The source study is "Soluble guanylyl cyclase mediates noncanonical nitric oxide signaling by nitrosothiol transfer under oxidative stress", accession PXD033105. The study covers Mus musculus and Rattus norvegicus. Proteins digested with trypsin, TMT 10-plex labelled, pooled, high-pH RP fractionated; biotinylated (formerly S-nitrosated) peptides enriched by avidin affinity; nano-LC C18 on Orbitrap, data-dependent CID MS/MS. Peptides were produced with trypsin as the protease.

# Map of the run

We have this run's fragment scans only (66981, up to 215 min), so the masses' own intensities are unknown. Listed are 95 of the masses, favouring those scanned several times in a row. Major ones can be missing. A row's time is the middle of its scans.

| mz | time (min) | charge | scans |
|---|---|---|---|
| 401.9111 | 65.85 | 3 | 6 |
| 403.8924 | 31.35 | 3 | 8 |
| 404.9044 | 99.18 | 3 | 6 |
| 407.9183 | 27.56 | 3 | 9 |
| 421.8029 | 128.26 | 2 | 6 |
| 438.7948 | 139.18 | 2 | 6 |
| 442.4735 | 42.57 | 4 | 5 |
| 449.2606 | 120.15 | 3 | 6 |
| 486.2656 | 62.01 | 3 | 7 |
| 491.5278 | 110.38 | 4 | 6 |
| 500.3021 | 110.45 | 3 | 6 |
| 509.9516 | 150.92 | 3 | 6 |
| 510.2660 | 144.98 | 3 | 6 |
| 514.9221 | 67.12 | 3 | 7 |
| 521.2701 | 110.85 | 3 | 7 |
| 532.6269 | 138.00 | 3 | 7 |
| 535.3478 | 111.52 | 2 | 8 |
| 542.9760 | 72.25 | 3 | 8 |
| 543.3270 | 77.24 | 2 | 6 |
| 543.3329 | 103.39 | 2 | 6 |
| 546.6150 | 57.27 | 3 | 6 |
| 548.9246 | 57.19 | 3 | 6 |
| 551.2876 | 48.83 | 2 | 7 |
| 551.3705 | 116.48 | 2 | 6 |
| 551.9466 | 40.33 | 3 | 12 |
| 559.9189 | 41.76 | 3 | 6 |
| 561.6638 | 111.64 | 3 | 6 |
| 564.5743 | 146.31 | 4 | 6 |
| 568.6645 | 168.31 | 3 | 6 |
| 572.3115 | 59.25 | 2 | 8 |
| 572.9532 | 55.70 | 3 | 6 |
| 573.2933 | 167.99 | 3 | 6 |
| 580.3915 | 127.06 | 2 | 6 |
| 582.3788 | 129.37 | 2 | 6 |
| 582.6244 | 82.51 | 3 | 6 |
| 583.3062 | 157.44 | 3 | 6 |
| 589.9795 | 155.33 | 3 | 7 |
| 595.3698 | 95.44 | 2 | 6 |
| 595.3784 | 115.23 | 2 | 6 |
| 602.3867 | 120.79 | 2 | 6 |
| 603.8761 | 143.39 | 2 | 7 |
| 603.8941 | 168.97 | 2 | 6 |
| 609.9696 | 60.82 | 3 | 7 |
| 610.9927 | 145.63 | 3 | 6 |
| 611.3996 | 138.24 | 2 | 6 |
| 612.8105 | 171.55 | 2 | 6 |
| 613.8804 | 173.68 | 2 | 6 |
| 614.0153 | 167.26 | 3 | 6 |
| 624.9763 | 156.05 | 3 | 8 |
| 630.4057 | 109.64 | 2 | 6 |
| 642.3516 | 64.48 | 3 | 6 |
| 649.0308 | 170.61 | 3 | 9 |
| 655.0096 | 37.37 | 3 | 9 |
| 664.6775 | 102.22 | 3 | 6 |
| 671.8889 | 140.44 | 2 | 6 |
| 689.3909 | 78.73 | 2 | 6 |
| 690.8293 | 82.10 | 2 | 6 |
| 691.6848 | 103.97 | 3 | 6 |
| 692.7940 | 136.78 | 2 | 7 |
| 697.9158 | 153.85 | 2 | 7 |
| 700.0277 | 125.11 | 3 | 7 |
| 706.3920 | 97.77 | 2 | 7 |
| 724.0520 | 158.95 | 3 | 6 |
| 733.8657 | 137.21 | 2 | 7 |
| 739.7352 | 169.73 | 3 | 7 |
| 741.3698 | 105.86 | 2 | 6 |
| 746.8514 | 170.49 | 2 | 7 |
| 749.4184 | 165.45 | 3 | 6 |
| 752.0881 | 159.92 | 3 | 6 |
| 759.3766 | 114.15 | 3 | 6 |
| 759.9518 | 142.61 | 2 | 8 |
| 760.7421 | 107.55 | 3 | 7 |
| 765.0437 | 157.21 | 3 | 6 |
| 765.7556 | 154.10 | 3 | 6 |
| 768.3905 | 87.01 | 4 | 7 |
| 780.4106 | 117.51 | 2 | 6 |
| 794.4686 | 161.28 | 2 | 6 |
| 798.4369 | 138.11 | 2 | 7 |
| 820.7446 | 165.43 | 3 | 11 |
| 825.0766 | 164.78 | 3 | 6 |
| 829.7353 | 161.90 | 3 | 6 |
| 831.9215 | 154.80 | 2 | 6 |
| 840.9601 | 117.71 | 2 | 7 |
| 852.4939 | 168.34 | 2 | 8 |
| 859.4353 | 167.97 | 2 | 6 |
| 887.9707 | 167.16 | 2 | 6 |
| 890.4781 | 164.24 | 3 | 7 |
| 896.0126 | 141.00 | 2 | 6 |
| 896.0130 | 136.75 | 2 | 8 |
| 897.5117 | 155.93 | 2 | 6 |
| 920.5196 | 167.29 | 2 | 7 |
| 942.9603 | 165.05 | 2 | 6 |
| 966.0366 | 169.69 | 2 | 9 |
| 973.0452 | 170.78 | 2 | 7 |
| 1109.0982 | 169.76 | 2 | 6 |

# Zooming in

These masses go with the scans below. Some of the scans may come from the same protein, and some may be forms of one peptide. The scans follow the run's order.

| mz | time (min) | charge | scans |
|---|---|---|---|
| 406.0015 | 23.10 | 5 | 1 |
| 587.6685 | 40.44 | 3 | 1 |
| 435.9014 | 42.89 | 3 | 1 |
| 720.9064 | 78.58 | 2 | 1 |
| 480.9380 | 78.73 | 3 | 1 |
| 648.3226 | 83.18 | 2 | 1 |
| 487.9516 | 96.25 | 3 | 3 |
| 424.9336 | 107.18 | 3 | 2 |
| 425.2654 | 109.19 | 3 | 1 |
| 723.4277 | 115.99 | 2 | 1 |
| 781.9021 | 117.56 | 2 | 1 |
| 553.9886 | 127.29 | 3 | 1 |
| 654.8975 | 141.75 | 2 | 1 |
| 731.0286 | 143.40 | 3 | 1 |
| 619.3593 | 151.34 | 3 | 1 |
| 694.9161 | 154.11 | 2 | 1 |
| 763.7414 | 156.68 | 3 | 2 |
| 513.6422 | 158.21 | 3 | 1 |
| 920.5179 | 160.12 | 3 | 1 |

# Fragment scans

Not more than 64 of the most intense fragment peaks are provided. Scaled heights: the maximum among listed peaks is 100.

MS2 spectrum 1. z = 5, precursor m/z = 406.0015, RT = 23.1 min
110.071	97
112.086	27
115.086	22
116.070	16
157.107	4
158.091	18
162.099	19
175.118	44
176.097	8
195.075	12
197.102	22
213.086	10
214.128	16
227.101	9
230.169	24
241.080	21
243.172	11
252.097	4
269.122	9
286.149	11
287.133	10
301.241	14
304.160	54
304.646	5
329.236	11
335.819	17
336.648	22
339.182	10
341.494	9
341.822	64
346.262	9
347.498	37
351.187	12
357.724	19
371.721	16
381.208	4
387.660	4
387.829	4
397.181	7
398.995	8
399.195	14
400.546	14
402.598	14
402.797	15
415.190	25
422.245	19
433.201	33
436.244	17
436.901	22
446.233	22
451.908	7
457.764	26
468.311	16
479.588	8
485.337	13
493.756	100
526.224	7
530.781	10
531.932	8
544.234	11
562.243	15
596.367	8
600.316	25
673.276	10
Call: [+229.1629]-VRQEEDGRHQEEER, probability 99%
Source protein: Afadin (Afdn, O35889, Rattus norvegicus)
Ions assigned:
110.071,imm(H)
112.086,imm(R-NH3)
157.107,y1-H2O
158.091,y1-NH3
175.118,y1
214.128,GR internal
230.169,tag ion
243.172,b2^2
286.149,y2-H2O
287.133,y2-NH3
301.241,a1
304.160,y2
329.236,b1
336.648,y5-H2O^2
347.498,y8^3
351.187,GRH internal
371.721,b4^2
400.546,b8^3
402.598,p-NH3^5
402.797,p-NH3^5 M+1
415.190,y3-H2O
433.201,y3
436.244,b5^2
446.233,b9^3
468.311,b2-NH3
485.337,b2
493.756,b6^2
531.932,b11^3
544.234,y4-H2O
562.243,y4
596.367,b3-NH3
600.316,b8^2
673.276,y5-NH3

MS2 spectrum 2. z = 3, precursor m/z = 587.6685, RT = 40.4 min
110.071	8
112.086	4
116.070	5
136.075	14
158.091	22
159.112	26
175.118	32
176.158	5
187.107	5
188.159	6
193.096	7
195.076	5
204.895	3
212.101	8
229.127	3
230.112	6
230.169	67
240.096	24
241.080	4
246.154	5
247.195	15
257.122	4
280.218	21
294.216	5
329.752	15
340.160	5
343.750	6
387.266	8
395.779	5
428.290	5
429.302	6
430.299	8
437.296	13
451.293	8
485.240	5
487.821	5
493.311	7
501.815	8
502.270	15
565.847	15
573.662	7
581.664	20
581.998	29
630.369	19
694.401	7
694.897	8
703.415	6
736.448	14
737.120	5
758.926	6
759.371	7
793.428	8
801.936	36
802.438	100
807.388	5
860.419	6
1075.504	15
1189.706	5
Call: [+229.1629]-K[+229.1629]VSQTQEQQAR, probability 99%
Source protein: Bone marrow stromal antigen 2 (Bst2, Q811A2, Rattus norvegicus)
Ions assigned:
112.086,imm(R-NH3)
158.091,y1-NH3
175.118,y1
229.127,y2-NH3
230.169,tag ion
246.154,y2
294.216,b1^2
343.750,b2^2
387.266,b3^2
451.293,b4^2
485.240,y4-NH3
501.815,b5^2
502.270,y4
565.847,b6^2
581.664,p-H2O^3
581.998,p-NH3^3
630.369,b7^2
694.401,b8^2
694.897,b8^2 M+1
759.371,y6
860.419,y7
1075.504,y9

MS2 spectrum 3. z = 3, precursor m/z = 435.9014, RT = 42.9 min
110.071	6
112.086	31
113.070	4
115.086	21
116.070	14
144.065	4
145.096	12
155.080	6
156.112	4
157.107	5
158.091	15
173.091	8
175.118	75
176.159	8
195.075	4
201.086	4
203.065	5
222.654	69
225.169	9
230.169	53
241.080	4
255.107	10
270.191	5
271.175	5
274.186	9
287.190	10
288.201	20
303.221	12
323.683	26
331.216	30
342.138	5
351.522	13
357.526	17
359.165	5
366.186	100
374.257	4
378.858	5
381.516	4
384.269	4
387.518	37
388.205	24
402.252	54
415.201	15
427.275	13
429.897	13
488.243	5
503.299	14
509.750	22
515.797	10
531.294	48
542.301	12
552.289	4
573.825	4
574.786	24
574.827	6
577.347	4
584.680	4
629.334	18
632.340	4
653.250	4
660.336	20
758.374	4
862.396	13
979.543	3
Call: [+229.1629]-TAEESDRLR, probability 99%
Source protein: Afadin (Afdn, O35889, Rattus norvegicus)
Ions assigned:
112.086,imm(R-NH3)
157.107,y1-H2O
158.091,y1-NH3
173.091,AE-CO internal
175.118,y1
201.086,AE internal
203.065,SD internal
222.654,y3^2
230.169,tag ion
270.191,y2-H2O
271.175,y2-NH3
288.201,y2
303.221,a1
323.683,y5^2
331.216,b1
359.165,SDR internal
374.257,a2
388.205,y6^2
402.252,b2
427.275,y3-NH3
429.897,p-H2O^3
488.243,y8^2
503.299,a3
509.750,b7^2
531.294,b3
542.301,y4-NH3
629.334,y5-NH3
632.340,a4
660.336,b4
758.374,y6-NH3
862.396,b6

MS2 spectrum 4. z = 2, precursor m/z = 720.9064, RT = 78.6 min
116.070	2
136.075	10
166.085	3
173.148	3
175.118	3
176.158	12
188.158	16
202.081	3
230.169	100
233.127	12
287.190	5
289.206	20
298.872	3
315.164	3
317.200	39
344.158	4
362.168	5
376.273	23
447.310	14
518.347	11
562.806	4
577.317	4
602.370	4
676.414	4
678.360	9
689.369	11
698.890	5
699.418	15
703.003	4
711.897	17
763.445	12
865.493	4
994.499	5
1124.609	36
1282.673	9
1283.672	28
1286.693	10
Call: [+229.1629]-SPYTSGTAAK[+229.1629], probability 99%
Source protein: Afadin (Afdn, O35889, Rattus norvegicus)
Ions assigned:
136.075,imm(Y)
230.169,tag ion
289.206,a1
317.200,b1
344.158,PYT-H2O internal
362.168,PYT internal
376.273,y1
447.310,y2
518.347,y3
562.806,y9^2
577.317,b3
602.370,y4-NH3
676.414,y5
678.360,b4
711.897,p-H2O^2
763.445,y6
994.499,b8
1124.609,y9

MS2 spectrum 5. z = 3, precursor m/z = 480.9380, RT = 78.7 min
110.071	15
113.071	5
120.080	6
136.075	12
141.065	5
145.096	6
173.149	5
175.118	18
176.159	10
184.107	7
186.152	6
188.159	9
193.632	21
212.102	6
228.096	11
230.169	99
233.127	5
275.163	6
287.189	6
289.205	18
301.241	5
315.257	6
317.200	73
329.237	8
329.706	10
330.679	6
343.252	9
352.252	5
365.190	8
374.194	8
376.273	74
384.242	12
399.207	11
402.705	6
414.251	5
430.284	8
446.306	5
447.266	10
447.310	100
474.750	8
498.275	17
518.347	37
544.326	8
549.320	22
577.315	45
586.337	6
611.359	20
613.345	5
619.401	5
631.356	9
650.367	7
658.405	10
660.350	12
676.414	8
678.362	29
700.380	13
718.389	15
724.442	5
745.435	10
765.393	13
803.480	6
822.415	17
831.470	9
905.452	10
Same neutral mass as scan 4, in a different charge state and at about the same time. Recurring here: scan 4's b1, b3, b4, y1, y2, y3 and y5.
Call: [+229.1629]-SPYTSGTAAK[+229.1629], probability 99%
Source protein: Afadin (Afdn, O35889, Rattus norvegicus)
Ions assigned:
136.075,imm(Y)
230.169,tag ion
289.205,a1
317.200,b1
329.706,y5-H2O^2
376.273,y1
414.251,b2
430.284,y2-NH3
447.310,y2
518.347,y3
549.320,a3
577.315,b3
650.367,a4
658.405,y5-H2O
660.350,b4-H2O
676.414,y5
678.362,b4
745.435,y6-H2O
765.393,b5
822.415,b6
905.452,b7-H2O

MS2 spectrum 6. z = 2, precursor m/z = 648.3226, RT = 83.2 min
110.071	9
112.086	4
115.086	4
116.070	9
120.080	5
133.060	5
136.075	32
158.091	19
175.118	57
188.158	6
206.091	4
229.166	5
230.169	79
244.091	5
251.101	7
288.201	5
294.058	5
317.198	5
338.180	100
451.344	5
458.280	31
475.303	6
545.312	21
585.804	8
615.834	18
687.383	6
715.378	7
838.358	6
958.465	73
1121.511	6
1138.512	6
Call: [+229.1629]-LDQEQDYR, probability 95%
Source protein: Afadin (Afdn, O35889, Rattus norvegicus)
Ions assigned:
112.086,imm(R-NH3)
136.075,imm(Y)
158.091,y1-NH3
175.118,y1
230.169,tag ion
244.091,DQ internal
338.180,y2
458.280,b2
687.383,a4
715.378,b4
838.358,y6
958.465,b6
1121.511,b7

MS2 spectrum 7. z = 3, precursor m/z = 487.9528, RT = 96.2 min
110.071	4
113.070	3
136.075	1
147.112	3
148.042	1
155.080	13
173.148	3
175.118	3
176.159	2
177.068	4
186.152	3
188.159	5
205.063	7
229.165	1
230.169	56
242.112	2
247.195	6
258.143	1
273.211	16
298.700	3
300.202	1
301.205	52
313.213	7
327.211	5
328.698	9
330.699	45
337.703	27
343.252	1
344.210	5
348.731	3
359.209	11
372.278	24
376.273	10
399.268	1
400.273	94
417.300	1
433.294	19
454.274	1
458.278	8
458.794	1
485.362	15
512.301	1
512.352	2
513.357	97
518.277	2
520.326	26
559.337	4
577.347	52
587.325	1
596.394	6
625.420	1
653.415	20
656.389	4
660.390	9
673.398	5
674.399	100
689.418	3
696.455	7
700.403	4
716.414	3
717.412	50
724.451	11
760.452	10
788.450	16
Call: [+229.1629]-AVIM[+15.9949]GAPGSGK[+229.1629], probability 99%
Source protein: GTP:AMP phosphotransferase AK3, mitochondrial (Ak3, P29411, Rattus norvegicus)
Ions assigned:
155.080,PG internal
177.068,M[+15.9949]G-CO internal
205.063,M[+15.9949]G internal
230.169,tag ion
242.112,PGS internal
273.211,a1
301.205,b1
328.698,y5-H2O^2
337.703,y5^2
372.278,a2
376.273,y1
400.273,b2
433.294,y2
485.362,a3
513.357,b3
520.326,y3
559.337,y4-H2O
577.347,y4
596.394,b4-CH4SO
653.415,b5-CH4SO
656.389,y5-H2O
660.390,b4
674.399,y5
689.418,a5
717.412,b5
724.451,b6-CH4SO
760.452,a6
788.450,b6

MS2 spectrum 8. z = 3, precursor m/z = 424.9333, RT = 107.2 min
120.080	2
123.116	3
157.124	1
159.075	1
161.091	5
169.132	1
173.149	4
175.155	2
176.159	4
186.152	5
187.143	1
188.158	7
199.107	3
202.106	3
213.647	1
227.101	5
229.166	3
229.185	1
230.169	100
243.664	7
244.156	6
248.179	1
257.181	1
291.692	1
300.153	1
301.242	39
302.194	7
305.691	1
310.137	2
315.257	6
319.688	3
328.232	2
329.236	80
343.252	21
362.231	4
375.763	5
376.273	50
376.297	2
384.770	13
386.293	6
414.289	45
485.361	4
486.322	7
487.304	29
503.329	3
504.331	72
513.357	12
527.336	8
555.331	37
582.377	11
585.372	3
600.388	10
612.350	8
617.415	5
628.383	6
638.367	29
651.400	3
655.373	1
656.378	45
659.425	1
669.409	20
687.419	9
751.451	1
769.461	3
Call: [+229.1629]-VPETIQK[+229.1629], probability 95%
Source protein: GTP:AMP phosphotransferase AK3, mitochondrial (Ak3, P29411, Rattus norvegicus)
Ions assigned:
199.107,PE-CO internal
227.101,PE internal
230.169,tag ion
244.156,y2-NH3^2
301.242,a1
329.236,b1
376.273,y1
486.322,y2-H2O
487.304,y2-NH3
504.331,y2
527.336,a3
555.331,b3
600.388,y3-NH3
617.415,y3
628.383,a4
638.367,b4-H2O
656.378,b4
751.451,b5-H2O
769.461,b5

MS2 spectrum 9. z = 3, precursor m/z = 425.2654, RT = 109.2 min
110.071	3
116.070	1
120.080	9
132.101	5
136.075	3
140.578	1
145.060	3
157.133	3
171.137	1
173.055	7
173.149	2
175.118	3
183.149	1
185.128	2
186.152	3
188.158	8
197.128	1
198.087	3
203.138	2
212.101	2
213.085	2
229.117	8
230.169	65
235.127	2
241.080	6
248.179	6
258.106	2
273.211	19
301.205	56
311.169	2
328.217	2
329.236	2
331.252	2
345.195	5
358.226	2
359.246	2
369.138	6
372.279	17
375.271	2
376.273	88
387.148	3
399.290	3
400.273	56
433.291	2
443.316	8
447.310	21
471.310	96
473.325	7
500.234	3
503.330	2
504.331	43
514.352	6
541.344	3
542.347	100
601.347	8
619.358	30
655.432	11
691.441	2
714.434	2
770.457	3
Call: [+229.1629]-AVAALDGAK[+229.1629], probability 99%
Source protein: Cystathionine gamma-lyase (Cth, P18757, Rattus norvegicus)
Ions assigned:
145.060,DG-CO internal
157.133,AL-CO internal
173.055,DG internal
185.128,AL internal
229.117,LD internal
230.169,tag ion
273.211,a1
301.205,b1
359.246,y1-NH3
372.279,a2
376.273,y1
400.273,b2
443.316,a3
447.310,y2
471.310,b3
504.331,y3
514.352,a4
542.347,b4
601.347,y4-H2O
619.358,y4
655.432,b5
714.434,y5-H2O
770.457,b6

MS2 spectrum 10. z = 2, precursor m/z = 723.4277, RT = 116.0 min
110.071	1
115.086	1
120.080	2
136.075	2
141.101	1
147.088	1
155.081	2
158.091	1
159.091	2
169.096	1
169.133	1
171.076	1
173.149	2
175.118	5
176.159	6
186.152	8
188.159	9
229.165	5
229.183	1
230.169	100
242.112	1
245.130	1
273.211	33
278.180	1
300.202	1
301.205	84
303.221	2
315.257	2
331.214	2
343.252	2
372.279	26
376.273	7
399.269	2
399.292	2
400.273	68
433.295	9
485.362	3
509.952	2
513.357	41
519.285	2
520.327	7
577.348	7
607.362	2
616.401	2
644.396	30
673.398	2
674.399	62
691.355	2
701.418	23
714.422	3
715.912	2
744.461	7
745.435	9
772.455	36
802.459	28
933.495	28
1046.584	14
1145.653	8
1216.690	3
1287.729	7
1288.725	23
Relative to scan 7, the neutral mass is about 16.00 Da lighter. Shared peaks include that scan's b1, b2, b3, y1, y2, y3, y4 and y5. Shifted by that mass: scan 7's b4 to 644.396, b5 to 701.418, b6 to 772.455.
Call: [+229.1629]-AVIMGAPGSGK[+229.1629], probability 99%
Source protein: GTP:AMP phosphotransferase AK3, mitochondrial (Ak3, P29411, Rattus norvegicus)
Ions assigned:
141.101,AP-CO internal
155.081,PG internal
169.096,AP internal
230.169,tag ion
242.112,PGS internal
245.130,IM internal
273.211,a1
301.205,b1
372.279,a2
376.273,y1
400.273,b2
433.295,y2
485.362,a3
513.357,b3
520.327,y3
577.348,y4
616.401,a4
644.396,b4
674.399,y5
701.418,b5
714.422,p-H2O^2
744.461,a6
745.435,y6
772.455,b6
802.459,y7
933.495,y8
1046.584,y9
1145.653,y10

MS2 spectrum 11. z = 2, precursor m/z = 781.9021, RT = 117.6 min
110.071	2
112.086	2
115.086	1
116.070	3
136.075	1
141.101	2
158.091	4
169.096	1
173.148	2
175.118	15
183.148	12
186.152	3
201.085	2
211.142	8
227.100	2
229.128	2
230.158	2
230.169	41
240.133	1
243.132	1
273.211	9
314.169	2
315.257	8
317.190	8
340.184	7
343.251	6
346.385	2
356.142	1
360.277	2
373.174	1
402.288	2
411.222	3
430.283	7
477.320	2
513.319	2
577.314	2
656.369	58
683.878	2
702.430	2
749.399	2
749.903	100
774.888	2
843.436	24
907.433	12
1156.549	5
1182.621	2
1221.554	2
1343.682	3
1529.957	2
Call: [+229.1629]-LSM[+15.9949]TNDPLEAAR, probability 99%
Source protein: Ornithine transcarbamylase, mitochondrial (Otc, P00481, Rattus norvegicus)
Ions assigned:
112.086,imm(R-NH3)
158.091,y1-NH3
175.118,y1
229.128,y2-NH3
230.169,tag ion
314.169,LEA internal
315.257,a1
317.190,y3
340.184,PLE internal
343.251,b1
402.288,a2
411.222,PLEA internal
430.283,b2
513.319,b3-CH4SO
577.314,b3
656.369,y6
749.903,p-CH4SO^2
843.436,b6-CH4SO
907.433,b6
1156.549,y11-CH4SO

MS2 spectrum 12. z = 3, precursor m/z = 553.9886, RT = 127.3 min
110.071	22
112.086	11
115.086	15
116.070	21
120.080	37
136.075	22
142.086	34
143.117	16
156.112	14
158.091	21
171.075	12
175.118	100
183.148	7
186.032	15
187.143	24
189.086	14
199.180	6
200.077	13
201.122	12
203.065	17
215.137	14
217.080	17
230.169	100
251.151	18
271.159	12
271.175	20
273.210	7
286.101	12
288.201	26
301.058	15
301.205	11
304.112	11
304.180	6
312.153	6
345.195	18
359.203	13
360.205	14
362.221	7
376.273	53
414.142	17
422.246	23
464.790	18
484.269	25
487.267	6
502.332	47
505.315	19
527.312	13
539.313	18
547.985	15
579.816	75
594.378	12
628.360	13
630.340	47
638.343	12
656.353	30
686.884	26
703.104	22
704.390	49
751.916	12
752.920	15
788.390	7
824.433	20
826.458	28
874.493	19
Call: [+229.1629]-DRATLGISDTLIR, probability 99%
Source protein: Cystathionine gamma-lyase (Cth, P18757, Rattus norvegicus)
Ions assigned:
112.086,imm(R-NH3)
158.091,y1-NH3
175.118,y1
187.143,TL-CO internal
189.086,DT-CO internal
201.122,IS internal
203.065,SD internal
215.137,TL internal
217.080,DT internal
230.169,tag ion
251.151,b2^2
271.175,y2-NH3
286.101,SDT-H2O internal
288.201,y2
304.112,SDT internal
345.195,b1
422.246,b6^2
484.269,b2-NH3
502.332,y4
547.985,p-H2O^3
579.816,b9^2
630.340,b10^2
656.353,b4-NH3
686.884,b11^2
704.390,y6
826.458,b6-NH3
874.493,y8

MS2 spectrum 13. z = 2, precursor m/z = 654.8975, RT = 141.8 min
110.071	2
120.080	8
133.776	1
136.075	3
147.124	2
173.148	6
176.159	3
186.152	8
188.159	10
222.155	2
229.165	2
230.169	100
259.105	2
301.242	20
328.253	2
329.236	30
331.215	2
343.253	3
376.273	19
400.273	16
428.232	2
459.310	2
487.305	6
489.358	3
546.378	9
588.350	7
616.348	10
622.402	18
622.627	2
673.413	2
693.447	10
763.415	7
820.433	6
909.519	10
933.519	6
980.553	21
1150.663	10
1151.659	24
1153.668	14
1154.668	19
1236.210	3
Call: [+229.1629]-VASEFGLK[+229.1629], probability 99%
Source protein: Cystathionine gamma-lyase (Cth, P18757, Rattus norvegicus)
Ions assigned:
120.080,imm(F)
230.169,tag ion
301.242,a1
329.236,b1
376.273,y1
400.273,b2
459.310,a3
487.305,b3
489.358,y2
546.378,y3
588.350,a4
616.348,b4
693.447,y4
763.415,b5
820.433,b6
909.519,y6
933.519,b7
980.553,y7

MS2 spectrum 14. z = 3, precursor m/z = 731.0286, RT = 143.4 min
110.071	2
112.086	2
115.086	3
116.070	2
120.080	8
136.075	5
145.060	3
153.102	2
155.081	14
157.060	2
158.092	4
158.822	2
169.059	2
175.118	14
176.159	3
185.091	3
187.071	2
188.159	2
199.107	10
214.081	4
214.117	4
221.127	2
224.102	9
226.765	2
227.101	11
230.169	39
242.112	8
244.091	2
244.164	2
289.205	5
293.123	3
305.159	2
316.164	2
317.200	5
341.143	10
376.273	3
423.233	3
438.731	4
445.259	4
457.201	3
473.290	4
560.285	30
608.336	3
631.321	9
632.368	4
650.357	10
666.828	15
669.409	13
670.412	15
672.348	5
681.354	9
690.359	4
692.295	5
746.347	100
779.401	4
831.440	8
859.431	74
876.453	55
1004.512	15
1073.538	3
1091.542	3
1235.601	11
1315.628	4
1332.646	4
Call: [+229.1629]-SQDADLPGSSGAPENLTFR, probability 99%
Source protein: Afadin (Afdn, O35889, Rattus norvegicus)
Ions assigned:
112.086,imm(R-NH3)
120.080,imm(F)
145.060,GS internal
155.081,PG internal
158.092,y1-NH3
175.118,y1
187.071,DA internal
199.107,PE-CO internal
224.102,PGS-H2O internal
227.101,PE internal
230.169,tag ion
242.112,PGS internal
244.091,QD internal
289.205,a1
305.159,y2-NH3
317.200,b1
341.143,PEN internal
423.233,y3
438.731,y7^2
445.259,b2
457.201,PGSSGA internal
560.285,b3
631.321,b4
650.357,y5
666.828,y13^2
746.347,b5
779.401,y6
831.440,a6
859.431,b6
876.453,y7
1004.512,y9
1073.538,y10-H2O
1091.542,y10
1235.601,y12
1315.628,b12
1332.646,y13

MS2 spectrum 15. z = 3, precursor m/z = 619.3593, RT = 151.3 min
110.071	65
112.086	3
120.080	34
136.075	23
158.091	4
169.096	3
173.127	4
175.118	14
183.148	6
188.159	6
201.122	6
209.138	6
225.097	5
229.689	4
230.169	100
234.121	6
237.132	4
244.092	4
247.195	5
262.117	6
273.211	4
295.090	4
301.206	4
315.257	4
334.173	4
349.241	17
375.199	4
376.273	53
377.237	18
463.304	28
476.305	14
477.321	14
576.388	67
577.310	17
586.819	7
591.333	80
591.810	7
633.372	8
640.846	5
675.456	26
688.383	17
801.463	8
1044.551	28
Call: [+229.1629]-FVDPIQDHVLSK[+229.1629], probability 99%
Source protein: Afadin (Afdn, O35889, Rattus norvegicus)
Ions assigned:
110.071,imm(H)
120.080,imm(F)
173.127,LS-CO internal
201.122,LS internal
209.138,HV-CO internal
230.169,tag ion
237.132,HV internal
244.092,QD internal
349.241,a1
376.273,y1
377.237,b1
463.304,y2
476.305,b2
576.388,y3
591.333,b3
633.372,y9^2
640.846,b9^2
675.456,y4
688.383,b4
801.463,b5
1044.551,b7

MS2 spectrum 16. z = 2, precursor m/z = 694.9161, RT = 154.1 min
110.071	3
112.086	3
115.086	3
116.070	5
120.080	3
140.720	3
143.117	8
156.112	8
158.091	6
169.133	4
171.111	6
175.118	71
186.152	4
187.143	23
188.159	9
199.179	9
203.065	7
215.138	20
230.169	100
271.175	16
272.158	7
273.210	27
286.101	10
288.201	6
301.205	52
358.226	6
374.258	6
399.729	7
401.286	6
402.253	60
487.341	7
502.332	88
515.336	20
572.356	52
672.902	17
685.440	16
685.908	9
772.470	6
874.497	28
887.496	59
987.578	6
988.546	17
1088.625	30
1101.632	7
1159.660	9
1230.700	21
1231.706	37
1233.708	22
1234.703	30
Relative to scan 12, this peptide measures about 271.13 Da lighter. The peaks in common include that scan's y1, y2, y4 and y8.
Call: [+229.1629]-ATLGISDTLIR, probability 99%
Source protein: Cystathionine gamma-lyase (Cth, P18757, Rattus norvegicus)
Ions assigned:
112.086,imm(R-NH3)
143.117,LG-CO internal
158.091,y1-NH3
171.111,LG internal
175.118,y1
187.143,TL-CO internal
203.065,SD internal
215.138,TL internal
230.169,tag ion
271.175,y2-NH3
272.158,TLG internal
273.210,a1
288.201,y2
301.205,b1
374.258,a2
401.286,y3
402.253,b2
487.341,a3
502.332,y4
515.336,b3
572.356,b4
685.440,b5
685.908,p-H2O^2
772.470,b6
874.497,y8
887.496,b7
987.578,y9
988.546,b8
1088.625,y10
1101.632,b9

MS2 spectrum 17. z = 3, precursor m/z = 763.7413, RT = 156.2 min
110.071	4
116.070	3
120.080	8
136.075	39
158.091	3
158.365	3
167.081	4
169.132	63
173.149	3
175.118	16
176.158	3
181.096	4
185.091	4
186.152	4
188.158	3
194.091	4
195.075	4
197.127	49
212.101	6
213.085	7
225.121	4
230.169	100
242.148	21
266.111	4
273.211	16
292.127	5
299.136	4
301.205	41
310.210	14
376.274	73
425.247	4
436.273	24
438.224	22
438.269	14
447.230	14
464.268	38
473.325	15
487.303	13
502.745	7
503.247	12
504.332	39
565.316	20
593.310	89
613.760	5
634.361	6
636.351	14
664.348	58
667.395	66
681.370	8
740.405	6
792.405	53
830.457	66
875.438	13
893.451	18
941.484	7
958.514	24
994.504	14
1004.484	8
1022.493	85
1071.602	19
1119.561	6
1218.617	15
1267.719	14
Call: [+229.1629]-AYEAQTEPVLQYYQK[+229.1629], probability 99%
Source protein: GTP:AMP phosphotransferase AK3, mitochondrial (Ak3, P29411, Rattus norvegicus)
Ions assigned:
136.075,imm(Y)
169.132,PV-CO internal
197.127,PV internal
230.169,tag ion
242.148,LQ internal
273.211,a1
292.127,QY internal
301.205,b1
310.210,PVL internal
376.274,y1
436.273,a2
438.269,PVLQ internal
464.268,b2
487.303,y2-NH3
504.332,y2
565.316,a3
593.310,b3
634.361,y8^2
636.351,a4
664.348,b4
667.395,y3
740.405,y10-H2O^2
792.405,b5
830.457,y4
875.438,b6-H2O
893.451,b6
941.484,y5-NH3
958.514,y5
994.504,a7
1004.484,b7-H2O
1022.493,b7
1071.602,y6
1218.617,b9
1267.719,y8

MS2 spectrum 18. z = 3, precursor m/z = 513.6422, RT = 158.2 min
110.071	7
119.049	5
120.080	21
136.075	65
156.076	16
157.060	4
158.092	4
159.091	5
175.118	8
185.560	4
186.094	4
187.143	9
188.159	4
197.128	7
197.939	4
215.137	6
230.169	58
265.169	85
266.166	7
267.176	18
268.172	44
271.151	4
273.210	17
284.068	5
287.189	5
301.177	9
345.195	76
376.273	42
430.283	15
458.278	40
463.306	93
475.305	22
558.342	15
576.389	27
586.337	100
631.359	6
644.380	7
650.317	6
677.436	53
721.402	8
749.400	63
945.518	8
Call: [+229.1629]-DLQYITISK[+229.1629], probability 99%
Source protein: Afadin (Afdn, O35889, Rattus norvegicus)
Ions assigned:
136.075,imm(Y)
187.143,IT-CO internal
197.128,IT-H2O internal
215.137,IT internal
230.169,tag ion
345.195,b1
376.273,y1
430.283,a2
458.278,b2
463.306,y2
558.342,a3
576.389,y3
586.337,b3
677.436,y4
721.402,a4
749.400,b4
945.518,b6-H2O

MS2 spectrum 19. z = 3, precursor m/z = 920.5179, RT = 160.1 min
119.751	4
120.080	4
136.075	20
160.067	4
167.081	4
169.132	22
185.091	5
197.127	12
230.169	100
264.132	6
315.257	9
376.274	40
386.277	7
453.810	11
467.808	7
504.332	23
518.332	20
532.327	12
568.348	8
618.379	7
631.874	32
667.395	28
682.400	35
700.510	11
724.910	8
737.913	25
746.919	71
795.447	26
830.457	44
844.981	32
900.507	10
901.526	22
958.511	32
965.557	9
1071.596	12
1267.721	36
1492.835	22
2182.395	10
Relative to scan 17, this peptide measures about 470.33 Da heavier. Recurring here: scan 17's y1, y2, y3, y4, y5, y6 and y8. Moved by the same mass: that scan's b7 to 1492.835 (b9 here).
Call: [+229.1629]-LK[+229.1629]AYEAQTEPVLQYYQK[+229.1629], probability 99%
Source protein: GTP:AMP phosphotransferase AK3, mitochondrial (Ak3, P29411, Rattus norvegicus)
Ions assigned:
136.075,imm(Y)
169.132,PV-CO internal
197.127,PV internal
230.169,tag ion
315.257,a1
376.274,y1
386.277,b3^2
467.808,b4^2
504.332,y2
532.327,b5^2
631.874,b7^2
667.395,y3
682.400,b8^2
700.510,b2
737.913,b9-H2O^2
746.919,b9^2
795.447,b10^2
830.457,y4
844.981,b11^2
901.526,b12^2
958.511,y5
965.557,b13^2
1071.596,y6
1267.721,y8
1492.835,b9

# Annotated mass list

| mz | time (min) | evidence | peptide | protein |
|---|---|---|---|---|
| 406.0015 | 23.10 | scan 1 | [+229.1629]-VRQEEDGRHQEEER | Afdn |
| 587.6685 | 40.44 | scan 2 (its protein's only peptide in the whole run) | [+229.1629]-K[+229.1629]VSQTQEQQAR | Bst2 (rests on one peptide) |
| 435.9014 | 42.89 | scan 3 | [+229.1629]-TAEESDRLR | Afdn |
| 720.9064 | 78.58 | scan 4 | [+229.1629]-SPYTSGTAAK[+229.1629] | Afdn |
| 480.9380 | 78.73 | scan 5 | [+229.1629]-SPYTSGTAAK[+229.1629] | Afdn |
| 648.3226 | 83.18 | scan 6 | [+229.1629]-LDQEQDYR | Afdn |
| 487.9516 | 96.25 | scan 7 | [+229.1629]-AVIM[+15.9949]GAPGSGK[+229.1629] | Ak3 |
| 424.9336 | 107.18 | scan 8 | [+229.1629]-VPETIQK[+229.1629] | Ak3 |
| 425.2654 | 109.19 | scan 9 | [+229.1629]-AVAALDGAK[+229.1629] | Cth |
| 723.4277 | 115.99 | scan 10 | [+229.1629]-AVIMGAPGSGK[+229.1629] | Ak3 |
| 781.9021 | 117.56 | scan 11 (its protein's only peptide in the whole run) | [+229.1629]-LSM[+15.9949]TNDPLEAAR | Otc (rests on one peptide) |
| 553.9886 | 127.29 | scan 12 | [+229.1629]-DRATLGISDTLIR | Cth |
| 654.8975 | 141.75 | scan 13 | [+229.1629]-VASEFGLK[+229.1629] | Cth |
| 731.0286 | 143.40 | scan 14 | [+229.1629]-SQDADLPGSSGAPENLTFR | Afdn |
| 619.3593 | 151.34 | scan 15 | [+229.1629]-FVDPIQDHVLSK[+229.1629] | Afdn |
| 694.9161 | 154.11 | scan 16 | [+229.1629]-ATLGISDTLIR | Cth |
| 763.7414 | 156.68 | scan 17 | [+229.1629]-AYEAQTEPVLQYYQK[+229.1629] | Ak3 |
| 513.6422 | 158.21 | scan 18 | [+229.1629]-DLQYITISK[+229.1629] | Afdn |
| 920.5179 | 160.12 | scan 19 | [+229.1629]-LK[+229.1629]AYEAQTEPVLQYYQK[+229.1629] | Ak3 |

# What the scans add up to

- Scans 1, 3, 4, 5, 6, 14, 15 and 18: 7 peptides of Afadin (Afdn, O35889, Rattus norvegicus). These scans cover residues 499-510, 578-585, 1194-1203, 1499-1507, 1555-1563, 1633-1646 and 1779-1797 of its 1829 residues.
- Scans 7, 8, 10, 17 and 19: 4 peptides of GTP:AMP phosphotransferase AK3, mitochondrial (Ak3, P29411, Rattus norvegicus). These scans cover residues 10-20, 173-189 and 216-222 of its 227 residues.
- Scans 9, 12, 13 and 16: 4 peptides of Cystathionine gamma-lyase (Cth, P18757, Rattus norvegicus). These scans cover residues 73-81, 123-130 and 362-374 of its 398 residues.